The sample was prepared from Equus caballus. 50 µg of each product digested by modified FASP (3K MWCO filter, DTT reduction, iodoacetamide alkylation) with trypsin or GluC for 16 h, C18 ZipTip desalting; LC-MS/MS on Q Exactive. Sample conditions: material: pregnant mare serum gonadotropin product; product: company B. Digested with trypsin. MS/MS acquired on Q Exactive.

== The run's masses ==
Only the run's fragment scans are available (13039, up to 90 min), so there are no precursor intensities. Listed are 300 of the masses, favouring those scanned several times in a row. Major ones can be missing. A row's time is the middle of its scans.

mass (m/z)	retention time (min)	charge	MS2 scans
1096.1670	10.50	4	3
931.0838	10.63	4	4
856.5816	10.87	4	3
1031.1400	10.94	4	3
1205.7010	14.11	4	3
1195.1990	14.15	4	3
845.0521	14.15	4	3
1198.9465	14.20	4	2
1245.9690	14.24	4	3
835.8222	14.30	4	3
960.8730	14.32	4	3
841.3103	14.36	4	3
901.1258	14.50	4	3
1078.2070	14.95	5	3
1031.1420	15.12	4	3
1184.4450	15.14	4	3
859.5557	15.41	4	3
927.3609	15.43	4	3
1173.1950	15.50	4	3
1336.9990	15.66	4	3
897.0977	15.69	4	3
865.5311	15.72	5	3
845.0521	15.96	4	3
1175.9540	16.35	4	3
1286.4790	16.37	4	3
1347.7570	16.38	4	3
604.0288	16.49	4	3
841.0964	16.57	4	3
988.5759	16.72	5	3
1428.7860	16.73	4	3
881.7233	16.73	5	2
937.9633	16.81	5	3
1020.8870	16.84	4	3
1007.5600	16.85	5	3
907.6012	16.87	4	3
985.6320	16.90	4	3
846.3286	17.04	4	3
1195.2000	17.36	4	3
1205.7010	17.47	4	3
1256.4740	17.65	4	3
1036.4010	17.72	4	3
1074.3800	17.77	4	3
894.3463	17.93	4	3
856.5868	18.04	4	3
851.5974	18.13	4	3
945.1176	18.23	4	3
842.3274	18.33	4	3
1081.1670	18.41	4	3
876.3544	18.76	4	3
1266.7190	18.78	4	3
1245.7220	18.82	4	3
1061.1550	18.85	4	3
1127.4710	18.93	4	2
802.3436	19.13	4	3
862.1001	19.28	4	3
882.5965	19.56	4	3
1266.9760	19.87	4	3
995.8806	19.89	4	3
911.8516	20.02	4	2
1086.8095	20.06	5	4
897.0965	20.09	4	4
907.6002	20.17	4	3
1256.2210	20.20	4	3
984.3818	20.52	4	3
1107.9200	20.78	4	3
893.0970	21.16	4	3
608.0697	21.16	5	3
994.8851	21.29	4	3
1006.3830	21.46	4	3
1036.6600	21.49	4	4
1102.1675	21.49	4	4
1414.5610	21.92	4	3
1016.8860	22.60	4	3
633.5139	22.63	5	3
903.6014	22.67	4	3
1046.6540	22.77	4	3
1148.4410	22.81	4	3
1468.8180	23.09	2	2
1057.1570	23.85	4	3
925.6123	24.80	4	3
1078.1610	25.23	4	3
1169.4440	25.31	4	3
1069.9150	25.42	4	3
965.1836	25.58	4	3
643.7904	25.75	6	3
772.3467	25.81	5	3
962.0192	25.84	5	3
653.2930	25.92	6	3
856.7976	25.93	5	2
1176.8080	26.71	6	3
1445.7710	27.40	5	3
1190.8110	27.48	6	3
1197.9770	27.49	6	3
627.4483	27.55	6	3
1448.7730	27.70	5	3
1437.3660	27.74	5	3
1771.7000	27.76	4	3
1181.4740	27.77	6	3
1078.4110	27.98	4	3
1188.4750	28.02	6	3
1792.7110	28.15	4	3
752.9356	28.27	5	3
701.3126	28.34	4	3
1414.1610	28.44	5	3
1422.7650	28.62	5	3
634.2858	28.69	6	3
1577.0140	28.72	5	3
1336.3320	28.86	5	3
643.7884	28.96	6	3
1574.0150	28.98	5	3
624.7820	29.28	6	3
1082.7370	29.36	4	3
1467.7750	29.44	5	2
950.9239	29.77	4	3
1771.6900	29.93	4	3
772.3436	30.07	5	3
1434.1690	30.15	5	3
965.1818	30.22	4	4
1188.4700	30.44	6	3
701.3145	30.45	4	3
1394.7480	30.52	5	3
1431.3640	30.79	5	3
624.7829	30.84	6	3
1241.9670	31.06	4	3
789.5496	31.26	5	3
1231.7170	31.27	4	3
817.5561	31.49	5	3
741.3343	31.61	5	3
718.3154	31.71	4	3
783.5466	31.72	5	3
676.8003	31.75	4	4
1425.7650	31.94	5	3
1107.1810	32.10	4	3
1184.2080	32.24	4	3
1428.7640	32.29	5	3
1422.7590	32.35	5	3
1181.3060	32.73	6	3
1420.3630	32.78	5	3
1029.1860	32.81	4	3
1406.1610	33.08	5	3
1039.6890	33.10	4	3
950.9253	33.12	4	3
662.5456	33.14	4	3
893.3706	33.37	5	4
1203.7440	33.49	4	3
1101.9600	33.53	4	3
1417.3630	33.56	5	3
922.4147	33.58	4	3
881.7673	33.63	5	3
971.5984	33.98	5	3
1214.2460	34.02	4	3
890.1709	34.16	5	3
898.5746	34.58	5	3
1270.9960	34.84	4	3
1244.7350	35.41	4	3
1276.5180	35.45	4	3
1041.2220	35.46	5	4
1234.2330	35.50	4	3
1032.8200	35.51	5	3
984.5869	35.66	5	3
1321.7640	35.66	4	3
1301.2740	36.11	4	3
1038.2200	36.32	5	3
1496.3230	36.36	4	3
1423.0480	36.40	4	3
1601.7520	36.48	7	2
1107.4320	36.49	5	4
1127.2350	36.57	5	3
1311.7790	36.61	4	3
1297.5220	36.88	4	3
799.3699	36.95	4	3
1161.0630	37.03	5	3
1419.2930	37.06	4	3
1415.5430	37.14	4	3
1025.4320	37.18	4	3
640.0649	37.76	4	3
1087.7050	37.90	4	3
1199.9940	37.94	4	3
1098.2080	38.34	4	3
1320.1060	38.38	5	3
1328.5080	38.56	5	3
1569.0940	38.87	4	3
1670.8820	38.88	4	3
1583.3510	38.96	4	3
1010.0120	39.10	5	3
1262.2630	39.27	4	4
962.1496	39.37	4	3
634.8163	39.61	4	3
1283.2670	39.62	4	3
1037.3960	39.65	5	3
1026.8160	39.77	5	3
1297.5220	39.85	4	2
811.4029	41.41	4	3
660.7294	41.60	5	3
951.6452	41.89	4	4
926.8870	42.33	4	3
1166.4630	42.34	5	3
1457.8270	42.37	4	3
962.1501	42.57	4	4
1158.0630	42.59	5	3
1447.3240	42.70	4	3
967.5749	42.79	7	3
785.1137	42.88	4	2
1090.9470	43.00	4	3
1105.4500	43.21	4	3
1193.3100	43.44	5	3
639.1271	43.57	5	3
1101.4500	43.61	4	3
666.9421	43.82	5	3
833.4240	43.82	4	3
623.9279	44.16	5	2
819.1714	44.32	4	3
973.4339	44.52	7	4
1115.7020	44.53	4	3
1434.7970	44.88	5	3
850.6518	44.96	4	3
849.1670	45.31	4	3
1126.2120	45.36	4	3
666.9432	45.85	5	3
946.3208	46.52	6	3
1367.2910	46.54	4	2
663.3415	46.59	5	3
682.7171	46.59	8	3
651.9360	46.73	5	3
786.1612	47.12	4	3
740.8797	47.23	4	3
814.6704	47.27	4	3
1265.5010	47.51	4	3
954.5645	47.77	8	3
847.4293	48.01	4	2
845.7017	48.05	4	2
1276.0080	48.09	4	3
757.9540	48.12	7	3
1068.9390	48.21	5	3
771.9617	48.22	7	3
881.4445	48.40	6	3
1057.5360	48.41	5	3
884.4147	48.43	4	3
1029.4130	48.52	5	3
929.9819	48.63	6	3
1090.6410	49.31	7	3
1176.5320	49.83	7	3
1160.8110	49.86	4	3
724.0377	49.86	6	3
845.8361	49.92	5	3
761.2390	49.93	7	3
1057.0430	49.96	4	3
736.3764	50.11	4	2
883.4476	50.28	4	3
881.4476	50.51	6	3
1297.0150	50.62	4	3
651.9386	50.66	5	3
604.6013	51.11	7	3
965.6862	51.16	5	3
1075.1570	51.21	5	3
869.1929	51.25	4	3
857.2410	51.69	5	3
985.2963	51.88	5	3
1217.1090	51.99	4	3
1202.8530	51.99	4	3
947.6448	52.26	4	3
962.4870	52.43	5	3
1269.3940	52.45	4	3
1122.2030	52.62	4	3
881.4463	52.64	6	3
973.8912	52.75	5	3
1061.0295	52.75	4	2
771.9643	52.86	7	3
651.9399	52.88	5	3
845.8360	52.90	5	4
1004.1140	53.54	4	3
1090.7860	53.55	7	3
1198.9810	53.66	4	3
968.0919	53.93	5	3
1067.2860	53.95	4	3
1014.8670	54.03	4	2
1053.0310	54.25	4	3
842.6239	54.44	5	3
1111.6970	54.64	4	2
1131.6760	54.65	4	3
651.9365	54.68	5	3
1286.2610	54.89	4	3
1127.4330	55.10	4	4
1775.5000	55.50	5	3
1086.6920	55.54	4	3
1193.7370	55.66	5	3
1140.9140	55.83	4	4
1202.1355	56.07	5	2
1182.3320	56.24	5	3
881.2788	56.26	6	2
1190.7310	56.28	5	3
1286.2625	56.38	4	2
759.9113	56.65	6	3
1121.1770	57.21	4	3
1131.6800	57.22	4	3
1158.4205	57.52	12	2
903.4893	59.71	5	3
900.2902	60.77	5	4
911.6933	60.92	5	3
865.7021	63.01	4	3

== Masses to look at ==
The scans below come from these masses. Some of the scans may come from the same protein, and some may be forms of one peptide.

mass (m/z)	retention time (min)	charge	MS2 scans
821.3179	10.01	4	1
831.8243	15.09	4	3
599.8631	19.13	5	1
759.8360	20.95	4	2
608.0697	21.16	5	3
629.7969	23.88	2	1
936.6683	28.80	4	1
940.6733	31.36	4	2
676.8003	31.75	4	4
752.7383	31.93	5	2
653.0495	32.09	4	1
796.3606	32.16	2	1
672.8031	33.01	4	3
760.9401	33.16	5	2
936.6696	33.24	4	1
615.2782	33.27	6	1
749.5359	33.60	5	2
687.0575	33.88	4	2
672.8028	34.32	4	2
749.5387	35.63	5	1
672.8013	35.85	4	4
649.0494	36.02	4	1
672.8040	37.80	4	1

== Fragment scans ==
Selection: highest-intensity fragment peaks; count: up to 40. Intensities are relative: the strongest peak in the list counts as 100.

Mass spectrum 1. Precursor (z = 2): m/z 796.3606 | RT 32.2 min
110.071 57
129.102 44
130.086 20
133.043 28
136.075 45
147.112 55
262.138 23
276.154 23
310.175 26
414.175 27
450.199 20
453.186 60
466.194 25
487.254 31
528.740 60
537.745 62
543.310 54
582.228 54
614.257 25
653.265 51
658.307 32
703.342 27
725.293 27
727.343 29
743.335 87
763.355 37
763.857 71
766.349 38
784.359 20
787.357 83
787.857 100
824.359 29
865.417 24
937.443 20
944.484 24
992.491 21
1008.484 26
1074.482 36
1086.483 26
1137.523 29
Candidate sequences: unassigned

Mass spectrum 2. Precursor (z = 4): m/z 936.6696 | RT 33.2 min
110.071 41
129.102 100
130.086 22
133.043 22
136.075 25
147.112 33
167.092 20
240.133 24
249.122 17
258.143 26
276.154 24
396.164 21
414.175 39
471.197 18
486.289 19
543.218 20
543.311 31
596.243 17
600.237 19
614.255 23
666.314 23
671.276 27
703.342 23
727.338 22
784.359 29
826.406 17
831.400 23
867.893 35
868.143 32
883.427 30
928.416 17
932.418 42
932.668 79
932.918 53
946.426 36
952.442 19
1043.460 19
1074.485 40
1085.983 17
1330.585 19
Candidate sequences:
1) EFHEAIVC(+57.02)VGM(+57.02)DKSEIMYTDEKQDQC(+57.02)GPLEK | 0.20
2) EFHEAIVC(+57.02)VGMDK(+57.02)SEIMYTDEKQDQC(+57.02)GPLEK | 0.15
3) EFHE(+57.02)AIVC(+57.02)VGMDKSEIMYTDEKQDQC(+57.02)GPLEK | 0.10
4) EFHEAIVC(+57.02)VGMD(+57.02)KSEIMYTDEKQDQC(+57.02)GPLEK | 0.05
The fragments leave the site open.
Peaks accounted for (first sequence): 147.11 is y1 +K, 276.15 is y2 +E, 486.29 is y4 +PL, 543.31 is y5 +G, 703.34 is y6 +C(+57.02), 831.40 is y7 +Q, 946.43 is y8 +D, 1074.49 is y9 +Q, 666.31 is y11 2+ +EK, 1085.98 is y18 2+, 414.18 is b3 +EFH, 543.22 is b4 +E, 614.26 is b5 +A, 727.34 is b6 +I, 826.41 is b7 +V, 1330.59 is b11, 129.10 is y1-H2O, 130.09 is y1-NH3, 258.14 is y2-H2O, 928.42 is y8-H2O, 396.16 is b3-H2O, 596.24 is b5-H2O, 249.12 is a2, 932.42 is parent-NH3 4+, 110.07 is H immonium, 133.04 is C(cam) immonium, 136.08 is Y immonium, 932.67 is parent-NH3 4+ 13C, 932.92 is parent-NH3 4+ 13C2

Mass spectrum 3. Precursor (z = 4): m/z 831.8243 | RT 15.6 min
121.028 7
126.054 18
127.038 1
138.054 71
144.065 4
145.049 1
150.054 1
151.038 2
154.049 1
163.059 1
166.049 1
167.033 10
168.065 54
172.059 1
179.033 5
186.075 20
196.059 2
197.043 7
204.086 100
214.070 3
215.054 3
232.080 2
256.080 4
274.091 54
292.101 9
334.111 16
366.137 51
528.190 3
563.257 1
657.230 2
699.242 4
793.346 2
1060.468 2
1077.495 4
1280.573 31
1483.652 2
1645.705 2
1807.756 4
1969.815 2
Candidate sequences:
1) ANVTEEQMR plus an N-glycan near 2246 Da; its composition is open, taking the precursor as the M+1 isotope peak | 0.90
Peaks accounted for: 563.26 is y4, 793.35 is y6 +TE, 138.05 is HexNAc fragment, 144.07 is HexNAc fragment, 168.07 is HexNAc-2H2O, 186.08 is HexNAc-H2O, 204.09 is HexNAc, 274.09 is NeuAc-H2O, 292.10 is NeuAc, 366.14 is HexHexNAc, 528.19 is Hex2HexNAc, 657.23 is HexHexNAcNeuAc, 1077.50 is Y0, 1280.57 is Y1, 1483.65 is Y2, 1645.71 is Y3, 1807.76 is Y4, 1969.82 is Y5

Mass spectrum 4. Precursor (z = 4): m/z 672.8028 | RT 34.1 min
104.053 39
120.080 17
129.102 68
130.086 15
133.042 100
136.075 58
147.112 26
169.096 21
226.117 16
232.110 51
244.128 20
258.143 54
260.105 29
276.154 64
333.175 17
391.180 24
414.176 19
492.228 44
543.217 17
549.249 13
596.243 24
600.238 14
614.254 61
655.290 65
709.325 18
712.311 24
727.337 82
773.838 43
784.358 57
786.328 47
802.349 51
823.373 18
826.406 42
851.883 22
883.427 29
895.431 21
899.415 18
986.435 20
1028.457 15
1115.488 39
Candidate sequences: no confident match

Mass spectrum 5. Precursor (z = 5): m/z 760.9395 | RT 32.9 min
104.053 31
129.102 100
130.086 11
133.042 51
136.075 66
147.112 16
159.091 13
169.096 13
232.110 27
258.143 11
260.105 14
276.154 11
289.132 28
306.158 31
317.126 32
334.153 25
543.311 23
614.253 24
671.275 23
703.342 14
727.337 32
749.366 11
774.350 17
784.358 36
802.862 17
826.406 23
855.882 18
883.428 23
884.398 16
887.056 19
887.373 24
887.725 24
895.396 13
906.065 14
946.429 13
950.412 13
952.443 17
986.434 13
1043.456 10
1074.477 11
Candidate sequences:
1) EFHEAIVC(+57.02)VGMDK(+114.03)SEIMYTDEKQDQC(+57.02)GPLEK | 0.35
Peaks accounted for: 147.11 is y1 +K, 276.15 is y2 +E, 543.31 is y5 +GPL, 703.34 is y6 +C(+57.02), 946.43 is y8 +DQ, 1074.48 is y9 +Q, 774.35 is y13 2+, 855.88 is y14 2+ +Y, 887.06 is y21 3+, 906.07 is y22 3+ +G, 614.25 is b5, 727.34 is b6 +I, 826.41 is b7 +V, 986.43 is b8 +C(+57.02), 129.10 is y1-H2O, 130.09 is y1-NH3, 258.14 is y2-H2O, 317.13 is internal-C(+57.02)VG, 104.05 is M immonium, 133.04 is C(cam) immonium, 136.08 is Y immonium

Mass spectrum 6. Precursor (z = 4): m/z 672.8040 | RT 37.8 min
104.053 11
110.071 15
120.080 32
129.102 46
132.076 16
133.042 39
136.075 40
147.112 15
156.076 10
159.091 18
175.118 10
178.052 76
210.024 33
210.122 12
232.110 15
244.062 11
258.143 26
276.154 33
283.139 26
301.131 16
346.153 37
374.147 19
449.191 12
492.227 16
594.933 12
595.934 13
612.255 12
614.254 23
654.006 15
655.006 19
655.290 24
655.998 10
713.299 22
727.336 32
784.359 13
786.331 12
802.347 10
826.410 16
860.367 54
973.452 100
Candidate sequences:
1) EFHEAIVC(+57.02)VGMDK(+57.02)SEIMYTDEK | 0.15
2) EFHEAIVC(+57.02)VGM(+57.02)DKSEIMYTDEK | 0.10
3) EFHEAIVC(+57.02)VGMD(+57.02)KSEIMYTDEK | 0.05
4) EFHEAIVC(+57.02)VGMDKSE(+57.02)IMYTDEK | 0.05
The fragments leave the site open.
Peaks accounted for (first sequence): 147.11 is y1 +K, 276.15 is y2 +E, 492.23 is y4 +TD, 655.29 is y5 +Y, 786.33 is y6 +M, 802.35 is y13 2+, 614.25 is b5, 727.34 is b6 +I, 826.41 is b7 +V, 129.10 is y1-H2O, 258.14 is y2-H2O, 104.05 is M immonium, 110.07 is H immonium, 120.08 is F immonium, 133.04 is C(cam) immonium, 136.08 is Y immonium

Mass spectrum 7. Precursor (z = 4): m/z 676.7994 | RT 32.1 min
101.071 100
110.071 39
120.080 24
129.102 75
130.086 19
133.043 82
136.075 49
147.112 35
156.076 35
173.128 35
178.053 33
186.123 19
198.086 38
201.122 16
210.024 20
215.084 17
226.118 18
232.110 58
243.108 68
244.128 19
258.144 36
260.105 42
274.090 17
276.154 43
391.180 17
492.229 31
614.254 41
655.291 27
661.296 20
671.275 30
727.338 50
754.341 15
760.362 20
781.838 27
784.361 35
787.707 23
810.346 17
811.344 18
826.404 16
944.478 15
Candidate sequences:
1) EFHEAIVC(+57.02)VGMDK(+57.02)SEIM(+15.99)YTDEK | 0.15
2) EFHEAIVC(+57.02)VGM(+57.02)DKSEIM(+15.99)YTDEK | 0.10
3) EFHEAIVC(+57.02)VGMD(+57.02)KSEIM(+15.99)YTDEK | 0.05
4) EFHEAIVC(+57.02)VGMDKSE(+57.02)IM(+15.99)YTDEK | 0.05
The fragments leave the site open.
Peaks accounted for (first sequence): 147.11 is y1 +K, 276.15 is y2 +E, 391.18 is y3 +D, 492.23 is y4 +T, 655.29 is y5 +Y, 781.84 is y12 2+, 810.35 is y13 2+ +G, 614.25 is b5, 727.34 is b6 +I, 826.40 is b7 +V, 129.10 is y1-H2O, 130.09 is y1-NH3, 258.14 is y2-H2O, 110.07 is H immonium, 120.08 is F immonium, 133.04 is C(cam) immonium, 136.08 is Y immonium

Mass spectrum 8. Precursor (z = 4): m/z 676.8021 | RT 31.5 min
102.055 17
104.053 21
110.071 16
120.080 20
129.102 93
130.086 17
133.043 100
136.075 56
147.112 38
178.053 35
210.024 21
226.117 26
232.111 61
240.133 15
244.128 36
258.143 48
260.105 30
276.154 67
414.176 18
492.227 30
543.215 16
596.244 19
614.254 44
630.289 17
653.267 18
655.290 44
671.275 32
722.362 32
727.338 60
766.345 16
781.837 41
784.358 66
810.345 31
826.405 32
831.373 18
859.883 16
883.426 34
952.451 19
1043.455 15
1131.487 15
Candidate sequences:
1) EFHE(+57.02)AIVC(+57.02)VGMDKSEIM(+15.99)YTDEK | 0.20
2) EFH(+57.02)EAIVC(+57.02)VGMDKSEIM(+15.99)YTDEK | 0.15
3) EFHEAIVC(+57.02)VGMD(+57.02)KSEIM(+15.99)YTDEK | 0.05
4) EFHEAIVC(+57.02)VGM(+57.02)DKSEIM(+15.99)YTDEK | 0.05
The fragments leave the site open.
Peaks accounted for (first sequence): 147.11 is y1 +K, 276.15 is y2 +E, 492.23 is y4 +TD, 655.29 is y5 +Y, 1131.49 is y9, 630.29 is y10 2+ +K, 781.84 is y13 2+ +GMD, 831.37 is y14 2+ +V, 414.18 is b3 +EFH, 671.28 is b5 +E(+57.02)A, 784.36 is b6 +I, 883.43 is b7 +V, 1043.46 is b8 +C(+57.02), 810.35 is b20 3+, 129.10 is y1-H2O, 130.09 is y1-NH3, 258.14 is y2-H2O, 653.27 is b5-H2O, 766.35 is b6-H2O, 102.06 is a1, 232.11 is internal-VC(+57.02)-CO, 244.13 is internal-DK, 260.11 is internal-VC(+57.02), 104.05 is M immonium, 110.07 is H immonium, 120.08 is F immonium, 133.04 is C(cam) immonium, 136.08 is Y immonium

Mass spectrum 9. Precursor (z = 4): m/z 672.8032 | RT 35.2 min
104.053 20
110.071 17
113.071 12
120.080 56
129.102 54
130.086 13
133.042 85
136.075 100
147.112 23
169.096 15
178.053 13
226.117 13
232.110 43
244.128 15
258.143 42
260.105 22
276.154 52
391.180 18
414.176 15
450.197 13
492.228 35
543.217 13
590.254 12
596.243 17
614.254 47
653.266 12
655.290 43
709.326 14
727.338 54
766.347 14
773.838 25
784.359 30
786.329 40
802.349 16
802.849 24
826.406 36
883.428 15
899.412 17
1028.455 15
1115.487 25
Candidate sequences:
1) EFHEAIVC(+57.02)VGMDK(+57.02)SEIMYTDEK | 0.35
2) EFHEAIVC(+57.02)VGM(+57.02)DKSEIMYTDEK | 0.20
3) EFHEAIVC(+57.02)VGMD(+57.02)KSEIMYTDEK | 0.15
The fragments leave the site open.
Peaks accounted for (first sequence): 147.11 is y1 +K, 276.15 is y2 +E, 391.18 is y3 +D, 492.23 is y4 +T, 655.29 is y5 +Y, 786.33 is y6 +M, 899.41 is y7 +I, 1028.46 is y8 +E, 1115.49 is y9 +S, 773.84 is y12 2+ +MDK(+57.02), 802.35 is y13 2+ +G, 414.18 is b3 +EFH, 543.22 is b4 +E, 614.25 is b5 +A, 727.34 is b6 +I, 826.41 is b7 +V, 129.10 is y1-H2O, 130.09 is y1-NH3, 258.14 is y2-H2O, 596.24 is b5-H2O, 709.33 is b6-H2O, 232.11 is internal-VC(+57.02)-CO, 260.11 is internal-VC(+57.02), 104.05 is M immonium, 110.07 is H immonium, 120.08 is F immonium, 133.04 is C(cam) immonium, 136.08 is Y immonium, 802.85 is y13 2+ 13C

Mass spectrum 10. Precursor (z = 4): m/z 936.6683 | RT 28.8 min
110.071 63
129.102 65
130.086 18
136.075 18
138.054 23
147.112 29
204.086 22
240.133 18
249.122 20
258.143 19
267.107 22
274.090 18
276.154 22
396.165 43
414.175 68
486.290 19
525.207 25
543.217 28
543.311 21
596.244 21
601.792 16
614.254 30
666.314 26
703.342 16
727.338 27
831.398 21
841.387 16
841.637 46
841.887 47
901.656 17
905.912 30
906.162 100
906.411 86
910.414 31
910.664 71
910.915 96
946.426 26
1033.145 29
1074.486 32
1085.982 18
Candidate sequences: not identified

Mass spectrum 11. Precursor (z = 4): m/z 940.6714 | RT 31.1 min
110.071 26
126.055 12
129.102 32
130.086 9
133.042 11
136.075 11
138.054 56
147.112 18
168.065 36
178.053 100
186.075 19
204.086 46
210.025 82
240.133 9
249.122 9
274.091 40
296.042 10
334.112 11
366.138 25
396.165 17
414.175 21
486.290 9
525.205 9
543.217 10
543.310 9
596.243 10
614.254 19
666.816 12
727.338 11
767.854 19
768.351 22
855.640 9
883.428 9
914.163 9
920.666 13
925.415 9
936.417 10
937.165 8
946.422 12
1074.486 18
Candidate sequences: no peptide assigned

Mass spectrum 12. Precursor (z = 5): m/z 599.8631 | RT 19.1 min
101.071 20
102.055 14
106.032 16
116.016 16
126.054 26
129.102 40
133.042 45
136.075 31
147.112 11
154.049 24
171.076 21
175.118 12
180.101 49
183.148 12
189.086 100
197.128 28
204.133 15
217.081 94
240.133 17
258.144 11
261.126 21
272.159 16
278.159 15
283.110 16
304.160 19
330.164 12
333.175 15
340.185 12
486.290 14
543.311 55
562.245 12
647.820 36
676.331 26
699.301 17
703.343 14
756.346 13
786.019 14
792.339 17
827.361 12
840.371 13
Candidate sequences:
1) SEIM(+15.99)YTDEKQDQC(+57.02)GPLEKQHEEER | 0.99
Peaks accounted for: 175.12 is y1 +R, 304.16 is y2 +E, 562.25 is y4 +EE, 699.30 is y5 +H, 827.36 is y6 +Q, 647.82 is y10 2+, 676.33 is y11 2+ +G, 756.35 is y12 2+ +C(+57.02), 786.02 is y19 3+, 840.37 is y20 3+ +Y, 217.08 is b2 +SE, 330.16 is b3 +I, 792.34 is b7-CH4SO, 189.09 is a2, 240.13 is internal-EK-H2O, 258.14 is internal-EK, 261.13 is internal-IM(+15.99), 340.19 is internal-PLE, 101.07 is Q immonium, 102.06 is E immonium, 133.04 is C(cam) immonium, 136.08 is Y immonium

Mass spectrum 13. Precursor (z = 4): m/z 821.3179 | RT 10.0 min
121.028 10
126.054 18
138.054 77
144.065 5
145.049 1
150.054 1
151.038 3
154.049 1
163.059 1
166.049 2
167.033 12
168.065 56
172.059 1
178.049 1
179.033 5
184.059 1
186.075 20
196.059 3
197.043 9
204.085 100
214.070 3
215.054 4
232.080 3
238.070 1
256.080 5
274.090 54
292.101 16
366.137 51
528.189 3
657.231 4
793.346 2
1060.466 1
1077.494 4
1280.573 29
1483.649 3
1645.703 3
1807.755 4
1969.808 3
Candidate sequences: no reliable match

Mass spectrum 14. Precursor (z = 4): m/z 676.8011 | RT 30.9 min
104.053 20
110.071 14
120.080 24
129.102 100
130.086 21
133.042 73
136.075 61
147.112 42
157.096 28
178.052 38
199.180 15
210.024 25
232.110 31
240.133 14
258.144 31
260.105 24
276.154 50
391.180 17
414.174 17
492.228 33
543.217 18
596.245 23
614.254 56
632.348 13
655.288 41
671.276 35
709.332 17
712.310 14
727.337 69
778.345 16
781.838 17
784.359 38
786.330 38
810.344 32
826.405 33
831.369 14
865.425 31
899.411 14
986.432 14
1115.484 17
Candidate sequences: no reliable match

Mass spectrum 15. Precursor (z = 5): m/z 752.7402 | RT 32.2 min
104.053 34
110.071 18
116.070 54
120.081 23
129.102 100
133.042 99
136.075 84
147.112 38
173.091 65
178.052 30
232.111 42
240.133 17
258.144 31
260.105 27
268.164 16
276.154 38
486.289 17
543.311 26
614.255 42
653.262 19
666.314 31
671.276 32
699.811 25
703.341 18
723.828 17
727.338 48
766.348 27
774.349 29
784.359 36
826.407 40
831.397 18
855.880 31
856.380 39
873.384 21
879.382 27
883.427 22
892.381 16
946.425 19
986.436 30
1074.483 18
Candidate sequences:
1) EFH(+57.02)EAIVC(+57.02)VGMDKSEIM(+15.99)YTDEKQDQC(+57.02)GPLEK | 0.50
2) (+57.02)-EFHEAIVC(+57.02)VGMDKSEIM(+15.99)YTDEKQDQC(+57.02)GPLEK | 0.10
3) E(+57.02)FHEAIVC(+57.02)VGMDKSEIM(+15.99)YTDEKQDQC(+57.02)GPLEK | 0.05
4) EFHE(+57.02)AIVC(+57.02)VGMDKSEIM(+15.99)YTDEKQDQC(+57.02)GPLEK | 0.05
The fragments leave the site open.
Peaks accounted for (first sequence): 147.11 is y1 +K, 276.15 is y2 +E, 486.29 is y4 +PL, 543.31 is y5 +G, 703.34 is y6 +C(+57.02), 831.40 is y7 +Q, 946.43 is y8 +D, 1074.48 is y9 +Q, 666.31 is y11 2+ +EK, 723.83 is y12 2+ +D, 774.35 is y13 2+ +T, 855.88 is y14 2+ +Y, 873.38 is y22 3+, 671.28 is b5, 784.36 is b6 +I, 883.43 is b7 +V, 129.10 is y1-H2O, 258.14 is y2-H2O, 653.26 is b5-H2O, 766.35 is b6-H2O, 232.11 is internal-VC(+57.02)-CO, 260.11 is internal-VC(+57.02), 268.16 is internal-GPL, 104.05 is M immonium, 110.07 is H immonium, 120.08 is F immonium, 133.04 is C(cam) immonium, 136.08 is Y immonium, 856.38 is y14 2+ 13C

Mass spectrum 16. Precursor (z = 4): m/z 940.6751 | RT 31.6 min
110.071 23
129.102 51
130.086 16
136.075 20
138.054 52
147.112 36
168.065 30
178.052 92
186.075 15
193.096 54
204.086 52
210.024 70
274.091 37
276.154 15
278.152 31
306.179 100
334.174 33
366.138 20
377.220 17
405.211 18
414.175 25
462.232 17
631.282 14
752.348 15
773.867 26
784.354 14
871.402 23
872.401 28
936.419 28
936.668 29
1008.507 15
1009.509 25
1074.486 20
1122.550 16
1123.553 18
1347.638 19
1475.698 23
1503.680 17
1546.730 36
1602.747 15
Candidate sequences: no peptide assigned

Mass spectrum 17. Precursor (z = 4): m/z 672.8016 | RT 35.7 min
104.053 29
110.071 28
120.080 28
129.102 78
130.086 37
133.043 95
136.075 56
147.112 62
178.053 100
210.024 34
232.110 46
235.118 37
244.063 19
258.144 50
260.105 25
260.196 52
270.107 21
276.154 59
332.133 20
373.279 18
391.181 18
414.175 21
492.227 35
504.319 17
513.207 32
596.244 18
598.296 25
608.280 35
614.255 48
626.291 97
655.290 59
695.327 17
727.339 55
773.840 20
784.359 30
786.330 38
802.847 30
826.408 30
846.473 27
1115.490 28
Candidate sequences:
1) EFHEAIVC(+57.02)VGMDK(+57.02)SEIMYTDEK | 0.35
2) EFHEAIVC(+57.02)VGM(+57.02)DKSEIMYTDEK | 0.20
3) EFHEAIVC(+57.02)VGMD(+57.02)KSEIMYTDEK | 0.15
The fragments leave the site open.
Peaks accounted for (first sequence): 147.11 is y1 +K, 276.15 is y2 +E, 391.18 is y3 +D, 492.23 is y4 +T, 655.29 is y5 +Y, 786.33 is y6 +M, 1115.49 is y9 +SEI, 773.84 is y12 2+ +MDK(+57.02), 414.18 is b3 +EFH, 614.26 is b5 +EA, 727.34 is b6 +I, 826.41 is b7 +V, 129.10 is y1-H2O, 130.09 is y1-NH3, 258.14 is y2-H2O, 596.24 is b5-H2O, 232.11 is internal-VC(+57.02)-CO, 260.11 is internal-VC(+57.02), 104.05 is M immonium, 110.07 is H immonium, 120.08 is F immonium, 133.04 is C(cam) immonium, 136.08 is Y immonium

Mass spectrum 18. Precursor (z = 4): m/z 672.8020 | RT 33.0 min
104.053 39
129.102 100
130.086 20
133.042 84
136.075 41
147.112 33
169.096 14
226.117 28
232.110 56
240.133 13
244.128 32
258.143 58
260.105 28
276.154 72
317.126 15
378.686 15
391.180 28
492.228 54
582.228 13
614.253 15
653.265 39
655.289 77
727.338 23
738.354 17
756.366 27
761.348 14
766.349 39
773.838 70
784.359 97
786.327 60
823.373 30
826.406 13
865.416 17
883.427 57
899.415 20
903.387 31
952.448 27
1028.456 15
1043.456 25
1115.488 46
Candidate sequences:
1) EFH(+57.02)EAIVC(+57.02)VGMDKSEIMYTDEK | 0.55
2) EFHE(+57.02)AIVC(+57.02)VGMDKSEIMYTDEK | 0.05
3) E(+57.02)FHEAIVC(+57.02)VGMDKSEIMYTDEK | 0.05
4) (+57.02)-EFHEAIVC(+57.02)VGMDKSEIMYTDEK | 0.05
The fragments leave the site open.
Peaks accounted for (first sequence): 147.11 is y1 +K, 276.15 is y2 +E, 391.18 is y3 +D, 492.23 is y4 +T, 655.29 is y5 +Y, 786.33 is y6 +M, 899.42 is y7 +I, 1028.46 is y8 +E, 1115.49 is y9 +S, 773.84 is y13 2+, 823.37 is y14 2+ +V, 903.39 is y15 2+ +C(+57.02), 784.36 is b6, 883.43 is b7 +V, 1043.46 is b8 +C(+57.02), 129.10 is y1-H2O, 130.09 is y1-NH3, 258.14 is y2-H2O, 582.23 is b4-H2O, 653.27 is b5-H2O, 766.35 is b6-H2O, 865.42 is b7-H2O, 756.37 is a6, 232.11 is internal-VC(+57.02)-CO, 244.13 is internal-DK, 260.11 is internal-VC(+57.02), 317.13 is internal-C(+57.02)VG, 104.05 is M immonium, 133.04 is C(cam) immonium, 136.08 is Y immonium

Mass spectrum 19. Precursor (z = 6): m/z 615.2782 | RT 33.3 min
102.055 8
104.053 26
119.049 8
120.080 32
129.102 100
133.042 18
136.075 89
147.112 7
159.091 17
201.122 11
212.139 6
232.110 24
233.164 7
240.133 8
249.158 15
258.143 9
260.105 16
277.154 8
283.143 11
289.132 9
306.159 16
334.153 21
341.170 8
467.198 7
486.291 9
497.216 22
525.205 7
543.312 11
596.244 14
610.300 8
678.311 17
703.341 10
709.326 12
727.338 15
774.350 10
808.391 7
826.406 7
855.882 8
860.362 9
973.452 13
Candidate sequences:
1) EFHEAIVC(+57.02)VGMDKSEIMYTDEKQDQC(+57.02)GPLEK | 0.90
Peaks accounted for: 147.11 is y1 +K, 486.29 is y4 +PLE, 543.31 is y5 +G, 703.34 is y6 +C(+57.02), 774.35 is y13 2+, 855.88 is y14 2+ +Y, 727.34 is b6, 826.41 is b7 +V, 129.10 is y1-H2O, 258.14 is y2-H2O, 525.21 is b4-H2O, 596.24 is b5-H2O, 709.33 is b6-H2O, 808.39 is b7-H2O, 102.06 is a1, 232.11 is internal-VC(+57.02)-CO, 260.11 is internal-VC(+57.02), 104.05 is M immonium, 120.08 is F immonium, 133.04 is C(cam) immonium, 136.08 is Y immonium

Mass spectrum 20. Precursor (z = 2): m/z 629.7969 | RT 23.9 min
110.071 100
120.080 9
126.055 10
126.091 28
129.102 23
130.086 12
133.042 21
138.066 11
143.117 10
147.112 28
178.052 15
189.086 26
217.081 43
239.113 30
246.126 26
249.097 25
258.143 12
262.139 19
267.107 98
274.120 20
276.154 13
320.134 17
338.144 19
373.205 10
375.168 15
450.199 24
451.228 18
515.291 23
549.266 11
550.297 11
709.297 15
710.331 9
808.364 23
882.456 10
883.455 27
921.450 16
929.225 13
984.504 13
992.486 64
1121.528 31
Candidate sequences:
1) HEAIVC(+57.02)VGMDK | 0.99
Peaks accounted for: 147.11 is y1 +K, 262.14 is y2 +D, 450.20 is y4 +GM, 549.27 is y5 +V, 709.30 is y6 +C(+57.02), 808.36 is y7 +V, 921.45 is y8 +I, 992.49 is y9 +A, 1121.53 is y10 +E, 267.11 is b2 +HE, 338.14 is b3 +A, 451.23 is b4 +I, 550.30 is b5 +V, 710.33 is b6 +C(+57.02), 129.10 is y1-H2O, 130.09 is y1-NH3, 375.17 is y3-H2O, 249.10 is b2-H2O, 320.13 is b3-H2O, 239.11 is a2, 110.07 is H immonium, 133.04 is C(cam) immonium

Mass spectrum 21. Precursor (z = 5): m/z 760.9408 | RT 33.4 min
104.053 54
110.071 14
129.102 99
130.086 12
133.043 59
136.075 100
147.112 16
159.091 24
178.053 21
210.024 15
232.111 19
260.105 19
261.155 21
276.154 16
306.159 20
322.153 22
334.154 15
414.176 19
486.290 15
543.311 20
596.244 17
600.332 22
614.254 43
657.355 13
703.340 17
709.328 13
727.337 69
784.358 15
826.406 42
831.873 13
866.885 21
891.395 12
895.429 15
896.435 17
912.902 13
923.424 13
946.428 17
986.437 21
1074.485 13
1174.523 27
Compared with scan 19, this peptide measures about 114.04 Da heavier. Shared peaks include that scan's b6, b7, y1, y4, y5 and y6. Moved by the same mass, divided by the ion's charge: that scan's y14 2+ to 912.90.
Candidate sequences:
1) EFHEAIVC(+57.02)VGMDKSEIMYTDEK(+114.03)QDQC(+57.02)GPLEK | 0.80
Peaks accounted for: 147.11 is y1 +K, 276.15 is y2 +E, 486.29 is y4 +PL, 543.31 is y5 +G, 703.34 is y6 +C(+57.02), 946.43 is y8 +DQ, 1074.49 is y9 +Q, 912.90 is y14 2+, 414.18 is b3 +EFH, 614.25 is b5 +EA, 727.34 is b6 +I, 826.41 is b7 +V, 986.44 is b8 +C(+57.02), 866.89 is b15 2+, 923.42 is b16 2+ +I, 129.10 is y1-H2O, 130.09 is y1-NH3, 596.24 is b5-H2O, 709.33 is b6-H2O, 232.11 is internal-VC(+57.02)-CO, 260.11 is internal-VC(+57.02), 104.05 is M immonium, 110.07 is H immonium, 133.04 is C(cam) immonium, 136.08 is Y immonium

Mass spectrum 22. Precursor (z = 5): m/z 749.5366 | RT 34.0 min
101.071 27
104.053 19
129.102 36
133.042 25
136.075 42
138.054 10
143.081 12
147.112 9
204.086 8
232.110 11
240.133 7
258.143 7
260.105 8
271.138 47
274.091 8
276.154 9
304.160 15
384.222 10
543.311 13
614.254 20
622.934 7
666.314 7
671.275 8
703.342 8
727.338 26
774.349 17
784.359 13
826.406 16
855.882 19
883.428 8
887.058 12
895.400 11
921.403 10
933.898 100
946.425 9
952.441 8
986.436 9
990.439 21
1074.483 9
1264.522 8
Candidate sequences:
1) EFHEAIVC(+57.02)VGMDK(+57.02)SEIMYTDEKQDQC(+57.02)GPLEK | 0.25
2) EFHEAIVC(+57.02)VGM(+57.02)DKSEIMYTDEKQDQC(+57.02)GPLEK | 0.20
3) EFHEAIVC(+57.02)VGMD(+57.02)KSEIMYTDEKQDQC(+57.02)GPLEK | 0.10
4) EFHEAIVC(+57.02)VGMDKSE(+57.02)IMYTDEKQDQC(+57.02)GPLEK | 0.10
The fragments leave the site open.
Peaks accounted for (first sequence): 147.11 is y1 +K, 276.15 is y2 +E, 543.31 is y5 +GPL, 703.34 is y6 +C(+57.02), 946.43 is y8 +DQ, 1074.48 is y9 +Q, 666.31 is y11 2+ +EK, 774.35 is y13 2+ +TD, 855.88 is y14 2+ +Y, 921.40 is y15 2+ +M, 887.06 is y22 3+, 614.25 is b5, 727.34 is b6 +I, 826.41 is b7 +V, 986.44 is b8 +C(+57.02), 895.40 is b15 2+, 129.10 is y1-H2O, 258.14 is y2-H2O, 232.11 is internal-VC(+57.02)-CO, 260.11 is internal-VC(+57.02), 101.07 is Q immonium, 104.05 is M immonium, 133.04 is C(cam) immonium, 136.08 is Y immonium

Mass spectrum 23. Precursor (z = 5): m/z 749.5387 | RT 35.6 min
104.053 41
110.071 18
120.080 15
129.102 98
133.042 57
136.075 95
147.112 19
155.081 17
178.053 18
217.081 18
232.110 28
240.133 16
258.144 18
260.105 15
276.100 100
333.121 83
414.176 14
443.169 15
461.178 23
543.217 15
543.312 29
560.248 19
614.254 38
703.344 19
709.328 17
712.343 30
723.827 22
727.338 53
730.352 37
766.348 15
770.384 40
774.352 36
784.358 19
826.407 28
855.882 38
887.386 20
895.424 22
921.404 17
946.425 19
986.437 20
Candidate sequences: not identified

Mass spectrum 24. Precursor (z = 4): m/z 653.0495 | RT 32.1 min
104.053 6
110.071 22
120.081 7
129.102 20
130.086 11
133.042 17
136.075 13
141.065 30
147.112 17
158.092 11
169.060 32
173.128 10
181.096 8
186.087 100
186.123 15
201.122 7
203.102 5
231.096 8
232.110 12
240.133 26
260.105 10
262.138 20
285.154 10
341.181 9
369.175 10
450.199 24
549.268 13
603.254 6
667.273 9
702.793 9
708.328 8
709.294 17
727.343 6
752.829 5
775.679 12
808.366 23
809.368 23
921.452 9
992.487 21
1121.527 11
Relative to scan 20, this peptide measures about 1350.59 Da heavier. The peaks in common include that scan's y2, y4, y5, y6, y7, y8, y9 and y10.
Candidate sequences:
1) ANVTEEQM(+15.99)REFHEAIVC(+57.02)VGMDK | 0.98
Peaks accounted for: 147.11 is y1 +K, 262.14 is y2 +D, 450.20 is y4 +GM, 549.27 is y5 +V, 709.29 is y6 +C(+57.02), 808.37 is y7 +V, 921.45 is y8 +I, 992.49 is y9 +A, 1121.53 is y10 +E, 775.68 is y19 3+, 186.09 is b2 +AN, 285.15 is b3 +V, 129.10 is y1-H2O, 130.09 is y1-NH3, 169.06 is b2-NH3, 369.18 is b4-NH3, 158.09 is a2, 173.13 is internal-VT-CO, 201.12 is internal-VT, 203.10 is internal-TE-CO, 231.10 is internal-TE, 232.11 is internal-VC(+57.02)-CO, 260.11 is internal-VC(+57.02), 104.05 is M immonium, 110.07 is H immonium, 120.08 is F immonium, 133.04 is C(cam) immonium, 809.37 is y7 13C

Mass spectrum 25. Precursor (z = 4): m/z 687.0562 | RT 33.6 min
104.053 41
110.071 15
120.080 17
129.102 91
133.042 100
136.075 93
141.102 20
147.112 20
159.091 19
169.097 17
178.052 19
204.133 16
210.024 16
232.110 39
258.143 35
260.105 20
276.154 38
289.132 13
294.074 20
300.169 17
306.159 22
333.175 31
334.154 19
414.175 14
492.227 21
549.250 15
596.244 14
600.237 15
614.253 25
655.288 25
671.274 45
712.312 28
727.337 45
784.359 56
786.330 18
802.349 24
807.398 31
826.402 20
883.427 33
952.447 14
Candidate sequences:
1) EFHEAIVC(+57.02)VGMDK(+114.03)SEIMYTDEK | 0.35
Peaks accounted for: 147.11 is y1 +K, 276.15 is y2 +E, 492.23 is y4 +TD, 655.29 is y5 +Y, 786.33 is y6 +M, 802.35 is y12 2+, 414.18 is b3 +EFH, 614.25 is b5 +EA, 727.34 is b6 +I, 826.40 is b7 +V, 129.10 is y1-H2O, 258.14 is y2-H2O, 596.24 is b5-H2O, 232.11 is internal-VC(+57.02)-CO, 260.11 is internal-VC(+57.02), 104.05 is M immonium, 110.07 is H immonium, 120.08 is F immonium, 133.04 is C(cam) immonium, 136.08 is Y immonium

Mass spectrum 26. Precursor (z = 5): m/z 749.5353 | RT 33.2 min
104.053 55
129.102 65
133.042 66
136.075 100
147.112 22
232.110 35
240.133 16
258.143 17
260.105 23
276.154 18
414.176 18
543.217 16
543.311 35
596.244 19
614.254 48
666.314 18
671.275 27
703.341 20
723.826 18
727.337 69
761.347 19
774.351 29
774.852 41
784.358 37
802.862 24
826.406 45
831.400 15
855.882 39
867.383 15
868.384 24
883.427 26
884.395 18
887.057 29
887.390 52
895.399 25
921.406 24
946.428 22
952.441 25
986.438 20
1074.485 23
Candidate sequences:
1) EFHEAIVC(+57.02)VGMDK(+57.02)SEIMYTDEKQDQC(+57.02)GPLEK | 0.30
2) EFHEAIVC(+57.02)VGM(+57.02)DKSEIMYTDEKQDQC(+57.02)GPLEK | 0.20
3) EFHEAIVC(+57.02)VGMD(+57.02)KSEIMYTDEKQDQC(+57.02)GPLEK | 0.10
4) EFHEAIVC(+57.02)VGMDKSE(+57.02)IMYTDEKQDQC(+57.02)GPLEK | 0.10
The fragments leave the site open.
Peaks accounted for (first sequence): 147.11 is y1 +K, 276.15 is y2 +E, 543.31 is y5 +GPL, 703.34 is y6 +C(+57.02), 831.40 is y7 +Q, 946.43 is y8 +D, 1074.49 is y9 +Q, 666.31 is y11 2+ +EK, 723.83 is y12 2+ +D, 774.35 is y13 2+ +T, 855.88 is y14 2+ +Y, 921.41 is y15 2+ +M, 887.06 is y22 3+, 414.18 is b3 +EFH, 543.22 is b4 +E, 614.25 is b5 +A, 727.34 is b6 +I, 826.41 is b7 +V, 986.44 is b8 +C(+57.02), 895.40 is b15 2+, 129.10 is y1-H2O, 258.14 is y2-H2O, 596.24 is b5-H2O, 232.11 is internal-VC(+57.02)-CO, 260.11 is internal-VC(+57.02), 104.05 is M immonium, 133.04 is C(cam) immonium, 136.08 is Y immonium, 774.85 is y13 2+ 13C, 887.39 is y22 3+ 13C

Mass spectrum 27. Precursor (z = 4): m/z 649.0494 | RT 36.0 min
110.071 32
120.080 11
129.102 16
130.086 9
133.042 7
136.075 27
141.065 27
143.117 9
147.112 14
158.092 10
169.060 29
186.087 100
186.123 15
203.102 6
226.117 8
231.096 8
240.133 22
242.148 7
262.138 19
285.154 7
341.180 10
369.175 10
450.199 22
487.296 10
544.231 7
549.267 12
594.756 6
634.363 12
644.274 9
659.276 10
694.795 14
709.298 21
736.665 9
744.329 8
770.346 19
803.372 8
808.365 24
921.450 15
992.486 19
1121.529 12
Compared with scan 24, this peptide measures about 16.00 Da lighter. Shared peaks include that scan's y2, y4, y5, y6, y7, y8, y9 and y10. Moved by the same mass, divided by the ion's charge: scan 24's y19 3+ to 770.35.
Candidate sequences:
1) ANVTEEQMREFHEAIVC(+57.02)VGMDK | 0.99
Peaks accounted for: 147.11 is y1 +K, 262.14 is y2 +D, 450.20 is y4 +GM, 549.27 is y5 +V, 709.30 is y6 +C(+57.02), 808.37 is y7 +V, 921.45 is y8 +I, 992.49 is y9 +A, 1121.53 is y10 +E, 736.67 is y18 3+, 770.35 is y19 3+ +T, 803.37 is y20 3+ +V, 186.09 is b2 +AN, 285.15 is b3 +V, 129.10 is y1-H2O, 130.09 is y1-NH3, 169.06 is b2-NH3, 369.18 is b4-NH3, 158.09 is a2, 203.10 is internal-TE-CO, 231.10 is internal-TE, 110.07 is H immonium, 120.08 is F immonium, 133.04 is C(cam) immonium

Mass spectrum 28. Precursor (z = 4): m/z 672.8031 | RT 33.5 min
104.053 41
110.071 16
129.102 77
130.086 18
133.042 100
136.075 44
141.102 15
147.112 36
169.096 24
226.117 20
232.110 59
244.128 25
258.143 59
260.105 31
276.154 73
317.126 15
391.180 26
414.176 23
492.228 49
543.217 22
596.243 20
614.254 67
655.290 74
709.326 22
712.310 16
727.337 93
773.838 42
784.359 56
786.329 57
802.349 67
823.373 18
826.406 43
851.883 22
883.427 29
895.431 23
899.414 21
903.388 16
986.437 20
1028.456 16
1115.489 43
Candidate sequences:
1) EFHEAIVC(+57.02)VGMDK(+57.02)SEIMYTDEK | 0.40
2) EFHEAIVC(+57.02)VGM(+57.02)DKSEIMYTDEK | 0.15
3) EFHEAIVC(+57.02)VGMD(+57.02)KSEIMYTDEK | 0.15
The fragments leave the site open.
Peaks accounted for (first sequence): 147.11 is y1 +K, 276.15 is y2 +E, 391.18 is y3 +D, 492.23 is y4 +T, 655.29 is y5 +Y, 786.33 is y6 +M, 899.41 is y7 +I, 1028.46 is y8 +E, 1115.49 is y9 +S, 773.84 is y12 2+ +MDK(+57.02), 802.35 is y13 2+ +G, 851.88 is y14 2+ +V, 414.18 is b3 +EFH, 543.22 is b4 +E, 614.25 is b5 +A, 727.34 is b6 +I, 826.41 is b7 +V, 986.44 is b8 +C(+57.02), 129.10 is y1-H2O, 130.09 is y1-NH3, 258.14 is y2-H2O, 596.24 is b5-H2O, 709.33 is b6-H2O, 232.11 is internal-VC(+57.02)-CO, 260.11 is internal-VC(+57.02), 317.13 is internal-C(+57.02)VG, 104.05 is M immonium, 110.07 is H immonium, 133.04 is C(cam) immonium, 136.08 is Y immonium

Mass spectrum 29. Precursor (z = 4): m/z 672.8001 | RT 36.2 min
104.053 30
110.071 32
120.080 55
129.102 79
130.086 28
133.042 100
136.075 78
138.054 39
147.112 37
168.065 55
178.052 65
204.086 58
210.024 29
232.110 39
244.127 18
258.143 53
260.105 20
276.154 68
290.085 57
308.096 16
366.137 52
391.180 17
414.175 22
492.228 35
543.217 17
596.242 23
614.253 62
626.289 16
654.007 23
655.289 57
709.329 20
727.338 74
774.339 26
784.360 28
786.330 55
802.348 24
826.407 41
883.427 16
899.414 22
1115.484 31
Candidate sequences:
1) EFHEAIVC(+57.02)VGMDK(+57.02)SEIMYTDEK | 0.35
2) EFHEAIVC(+57.02)VGM(+57.02)DKSEIMYTDEK | 0.25
3) EFHEAIVC(+57.02)VGMD(+57.02)KSEIMYTDEK | 0.15
The fragments leave the site open.
Peaks accounted for (first sequence): 147.11 is y1 +K, 276.15 is y2 +E, 391.18 is y3 +D, 492.23 is y4 +T, 655.29 is y5 +Y, 786.33 is y6 +M, 899.41 is y7 +I, 1115.48 is y9 +SE, 802.35 is y13 2+, 414.18 is b3 +EFH, 543.22 is b4 +E, 614.25 is b5 +A, 727.34 is b6 +I, 826.41 is b7 +V, 129.10 is y1-H2O, 130.09 is y1-NH3, 258.14 is y2-H2O, 596.24 is b5-H2O, 709.33 is b6-H2O, 232.11 is internal-VC(+57.02)-CO, 260.11 is internal-VC(+57.02), 104.05 is M immonium, 110.07 is H immonium, 120.08 is F immonium, 133.04 is C(cam) immonium, 136.08 is Y immonium

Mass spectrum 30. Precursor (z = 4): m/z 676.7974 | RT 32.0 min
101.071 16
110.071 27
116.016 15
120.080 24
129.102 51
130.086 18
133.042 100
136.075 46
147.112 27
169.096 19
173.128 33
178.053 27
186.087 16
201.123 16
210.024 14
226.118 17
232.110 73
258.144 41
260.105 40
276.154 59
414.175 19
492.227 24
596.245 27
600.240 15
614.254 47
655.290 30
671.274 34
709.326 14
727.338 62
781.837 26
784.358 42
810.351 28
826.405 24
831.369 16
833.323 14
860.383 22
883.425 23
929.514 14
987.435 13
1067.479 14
Candidate sequences: no reliable match

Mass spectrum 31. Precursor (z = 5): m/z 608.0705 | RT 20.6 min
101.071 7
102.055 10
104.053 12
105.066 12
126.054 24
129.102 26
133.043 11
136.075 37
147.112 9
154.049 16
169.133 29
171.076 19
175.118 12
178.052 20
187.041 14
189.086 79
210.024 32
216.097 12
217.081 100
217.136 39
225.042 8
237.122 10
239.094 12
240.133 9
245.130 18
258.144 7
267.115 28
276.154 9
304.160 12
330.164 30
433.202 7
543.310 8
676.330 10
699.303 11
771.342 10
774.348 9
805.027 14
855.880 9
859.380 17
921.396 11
Candidate sequences: unknown

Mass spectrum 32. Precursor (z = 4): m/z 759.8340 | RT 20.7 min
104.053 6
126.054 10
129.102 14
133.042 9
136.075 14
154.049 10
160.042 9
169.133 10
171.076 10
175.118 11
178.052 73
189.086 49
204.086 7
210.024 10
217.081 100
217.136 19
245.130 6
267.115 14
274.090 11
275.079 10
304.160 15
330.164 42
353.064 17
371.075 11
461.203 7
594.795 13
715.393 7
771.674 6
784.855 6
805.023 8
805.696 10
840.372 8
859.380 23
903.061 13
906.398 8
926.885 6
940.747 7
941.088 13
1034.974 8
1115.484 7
Candidate sequences:
1) SEIMYTDEKQDQC(+57.02)GPLEKQH(+57.02)EEER | 0.20
2) SEIMYTDEKQDQC(+57.02)GPLEK(+57.02)QHEEER | 0.05
The fragments leave the site open.
Peaks accounted for (first sequence): 175.12 is y1 +R, 304.16 is y2 +E, 784.86 is y12 2+, 906.40 is y14 2+ +DQ, 805.02 is y19 3+, 859.38 is y20 3+ +Y, 903.06 is y21 3+ +M, 940.75 is y22 3+ +I, 217.08 is b2 +SE, 330.16 is b3 +I, 461.20 is b4 +M, 840.37 is y13-NH3 2+, 189.09 is a2, 217.14 is internal-IM-CO, 245.13 is internal-IM, 104.05 is M immonium, 133.04 is C(cam) immonium, 136.08 is Y immonium, 941.09 is y22 3+ 13C

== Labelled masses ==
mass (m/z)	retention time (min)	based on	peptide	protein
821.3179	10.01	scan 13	unknown	-
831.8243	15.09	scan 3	ANVTEEQMR plus an N-glycan near 2246 Da; its composition is open, taking the precursor as the M+1 isotope peak	Lipocalin/cytosolic fatty-acid binding domain-containing protein (A0A9L0RPN5)
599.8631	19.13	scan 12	SEIM(+15.99)YTDEKQDQC(+57.02)GPLEKQHEEER	Lipocalin/cytosolic fatty-acid binding domain-containing protein (A0A9L0RPN5)
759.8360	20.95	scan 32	SEIMYTDEKQDQC(+57.02)GPLEKQH(+57.02)EEER (only a guess)	Lipocalin/cytosolic fatty-acid binding domain-containing protein (A0A9L0RPN5), if the peptide is right
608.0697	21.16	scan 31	unknown	-
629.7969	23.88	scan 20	HEAIVC(+57.02)VGMDK	Lipocalin/cytosolic fatty-acid binding domain-containing protein (A0A9L0RPN5)
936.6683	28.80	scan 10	unknown	-
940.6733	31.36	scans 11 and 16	unknown	-
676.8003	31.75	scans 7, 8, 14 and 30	EFHE(+57.02)AIVC(+57.02)VGMDKSEIM(+15.99)YTDEK (only a guess)	Lipocalin/cytosolic fatty-acid binding domain-containing protein (A0A9L0RPN5), if the peptide is right
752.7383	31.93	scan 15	EFH(+57.02)EAIVC(+57.02)VGMDKSEIM(+15.99)YTDEKQDQC(+57.02)GPLEK (only a guess)	Lipocalin/cytosolic fatty-acid binding domain-containing protein (A0A9L0RPN5), if the peptide is right
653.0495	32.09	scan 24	ANVTEEQM(+15.99)REFHEAIVC(+57.02)VGMDK	Lipocalin/cytosolic fatty-acid binding domain-containing protein (A0A9L0RPN5)
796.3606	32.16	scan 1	unknown	-
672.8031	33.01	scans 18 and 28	EFH(+57.02)EAIVC(+57.02)VGMDKSEIMYTDEK (uncertain)	Lipocalin/cytosolic fatty-acid binding domain-containing protein (A0A9L0RPN5), if the peptide is right
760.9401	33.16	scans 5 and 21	EFHEAIVC(+57.02)VGMDKSEIMYTDEK(+114.03)QDQC(+57.02)GPLEK (uncertain)	Lipocalin/cytosolic fatty-acid binding domain-containing protein (A0A9L0RPN5), if the peptide is right
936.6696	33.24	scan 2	EFHEAIVC(+57.02)VGM(+57.02)DKSEIMYTDEKQDQC(+57.02)GPLEK (only a guess)	Lipocalin/cytosolic fatty-acid binding domain-containing protein (A0A9L0RPN5), if the peptide is right
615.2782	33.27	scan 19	EFHEAIVC(+57.02)VGMDKSEIMYTDEKQDQC(+57.02)GPLEK	Lipocalin/cytosolic fatty-acid binding domain-containing protein (A0A9L0RPN5)
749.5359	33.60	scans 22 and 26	EFHEAIVC(+57.02)VGMDK(+57.02)SEIMYTDEKQDQC(+57.02)GPLEK (only a guess)	Lipocalin/cytosolic fatty-acid binding domain-containing protein (A0A9L0RPN5), if the peptide is right
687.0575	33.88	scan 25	EFHEAIVC(+57.02)VGMDK(+114.03)SEIMYTDEK (only a guess)	Lipocalin/cytosolic fatty-acid binding domain-containing protein (A0A9L0RPN5), if the peptide is right
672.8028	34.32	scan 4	unknown	-
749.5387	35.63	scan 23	unknown	-
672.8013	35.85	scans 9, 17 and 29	EFHEAIVC(+57.02)VGMDK(+57.02)SEIMYTDEK (only a guess)	Lipocalin/cytosolic fatty-acid binding domain-containing protein (A0A9L0RPN5), if the peptide is right
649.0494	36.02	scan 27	ANVTEEQMREFHEAIVC(+57.02)VGMDK	Lipocalin/cytosolic fatty-acid binding domain-containing protein (A0A9L0RPN5)
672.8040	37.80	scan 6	EFHEAIVC(+57.02)VGMDK(+57.02)SEIMYTDEK (only a guess)	Lipocalin/cytosolic fatty-acid binding domain-containing protein (A0A9L0RPN5), if the peptide is right

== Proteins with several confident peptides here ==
- Scans 3, 12, 19, 20, 24 and 27: 5 peptides of Lipocalin/cytosolic fatty-acid binding domain-containing protein (LOC100050100, A0A9L0RPN5). These scans cover residues 149-194 of its 201 residues. Scans 2, 5, 6, 7, 8, 9, 15, 17, 18, 21, 22, 25, 26, 28, 29 and 32 may belong here too.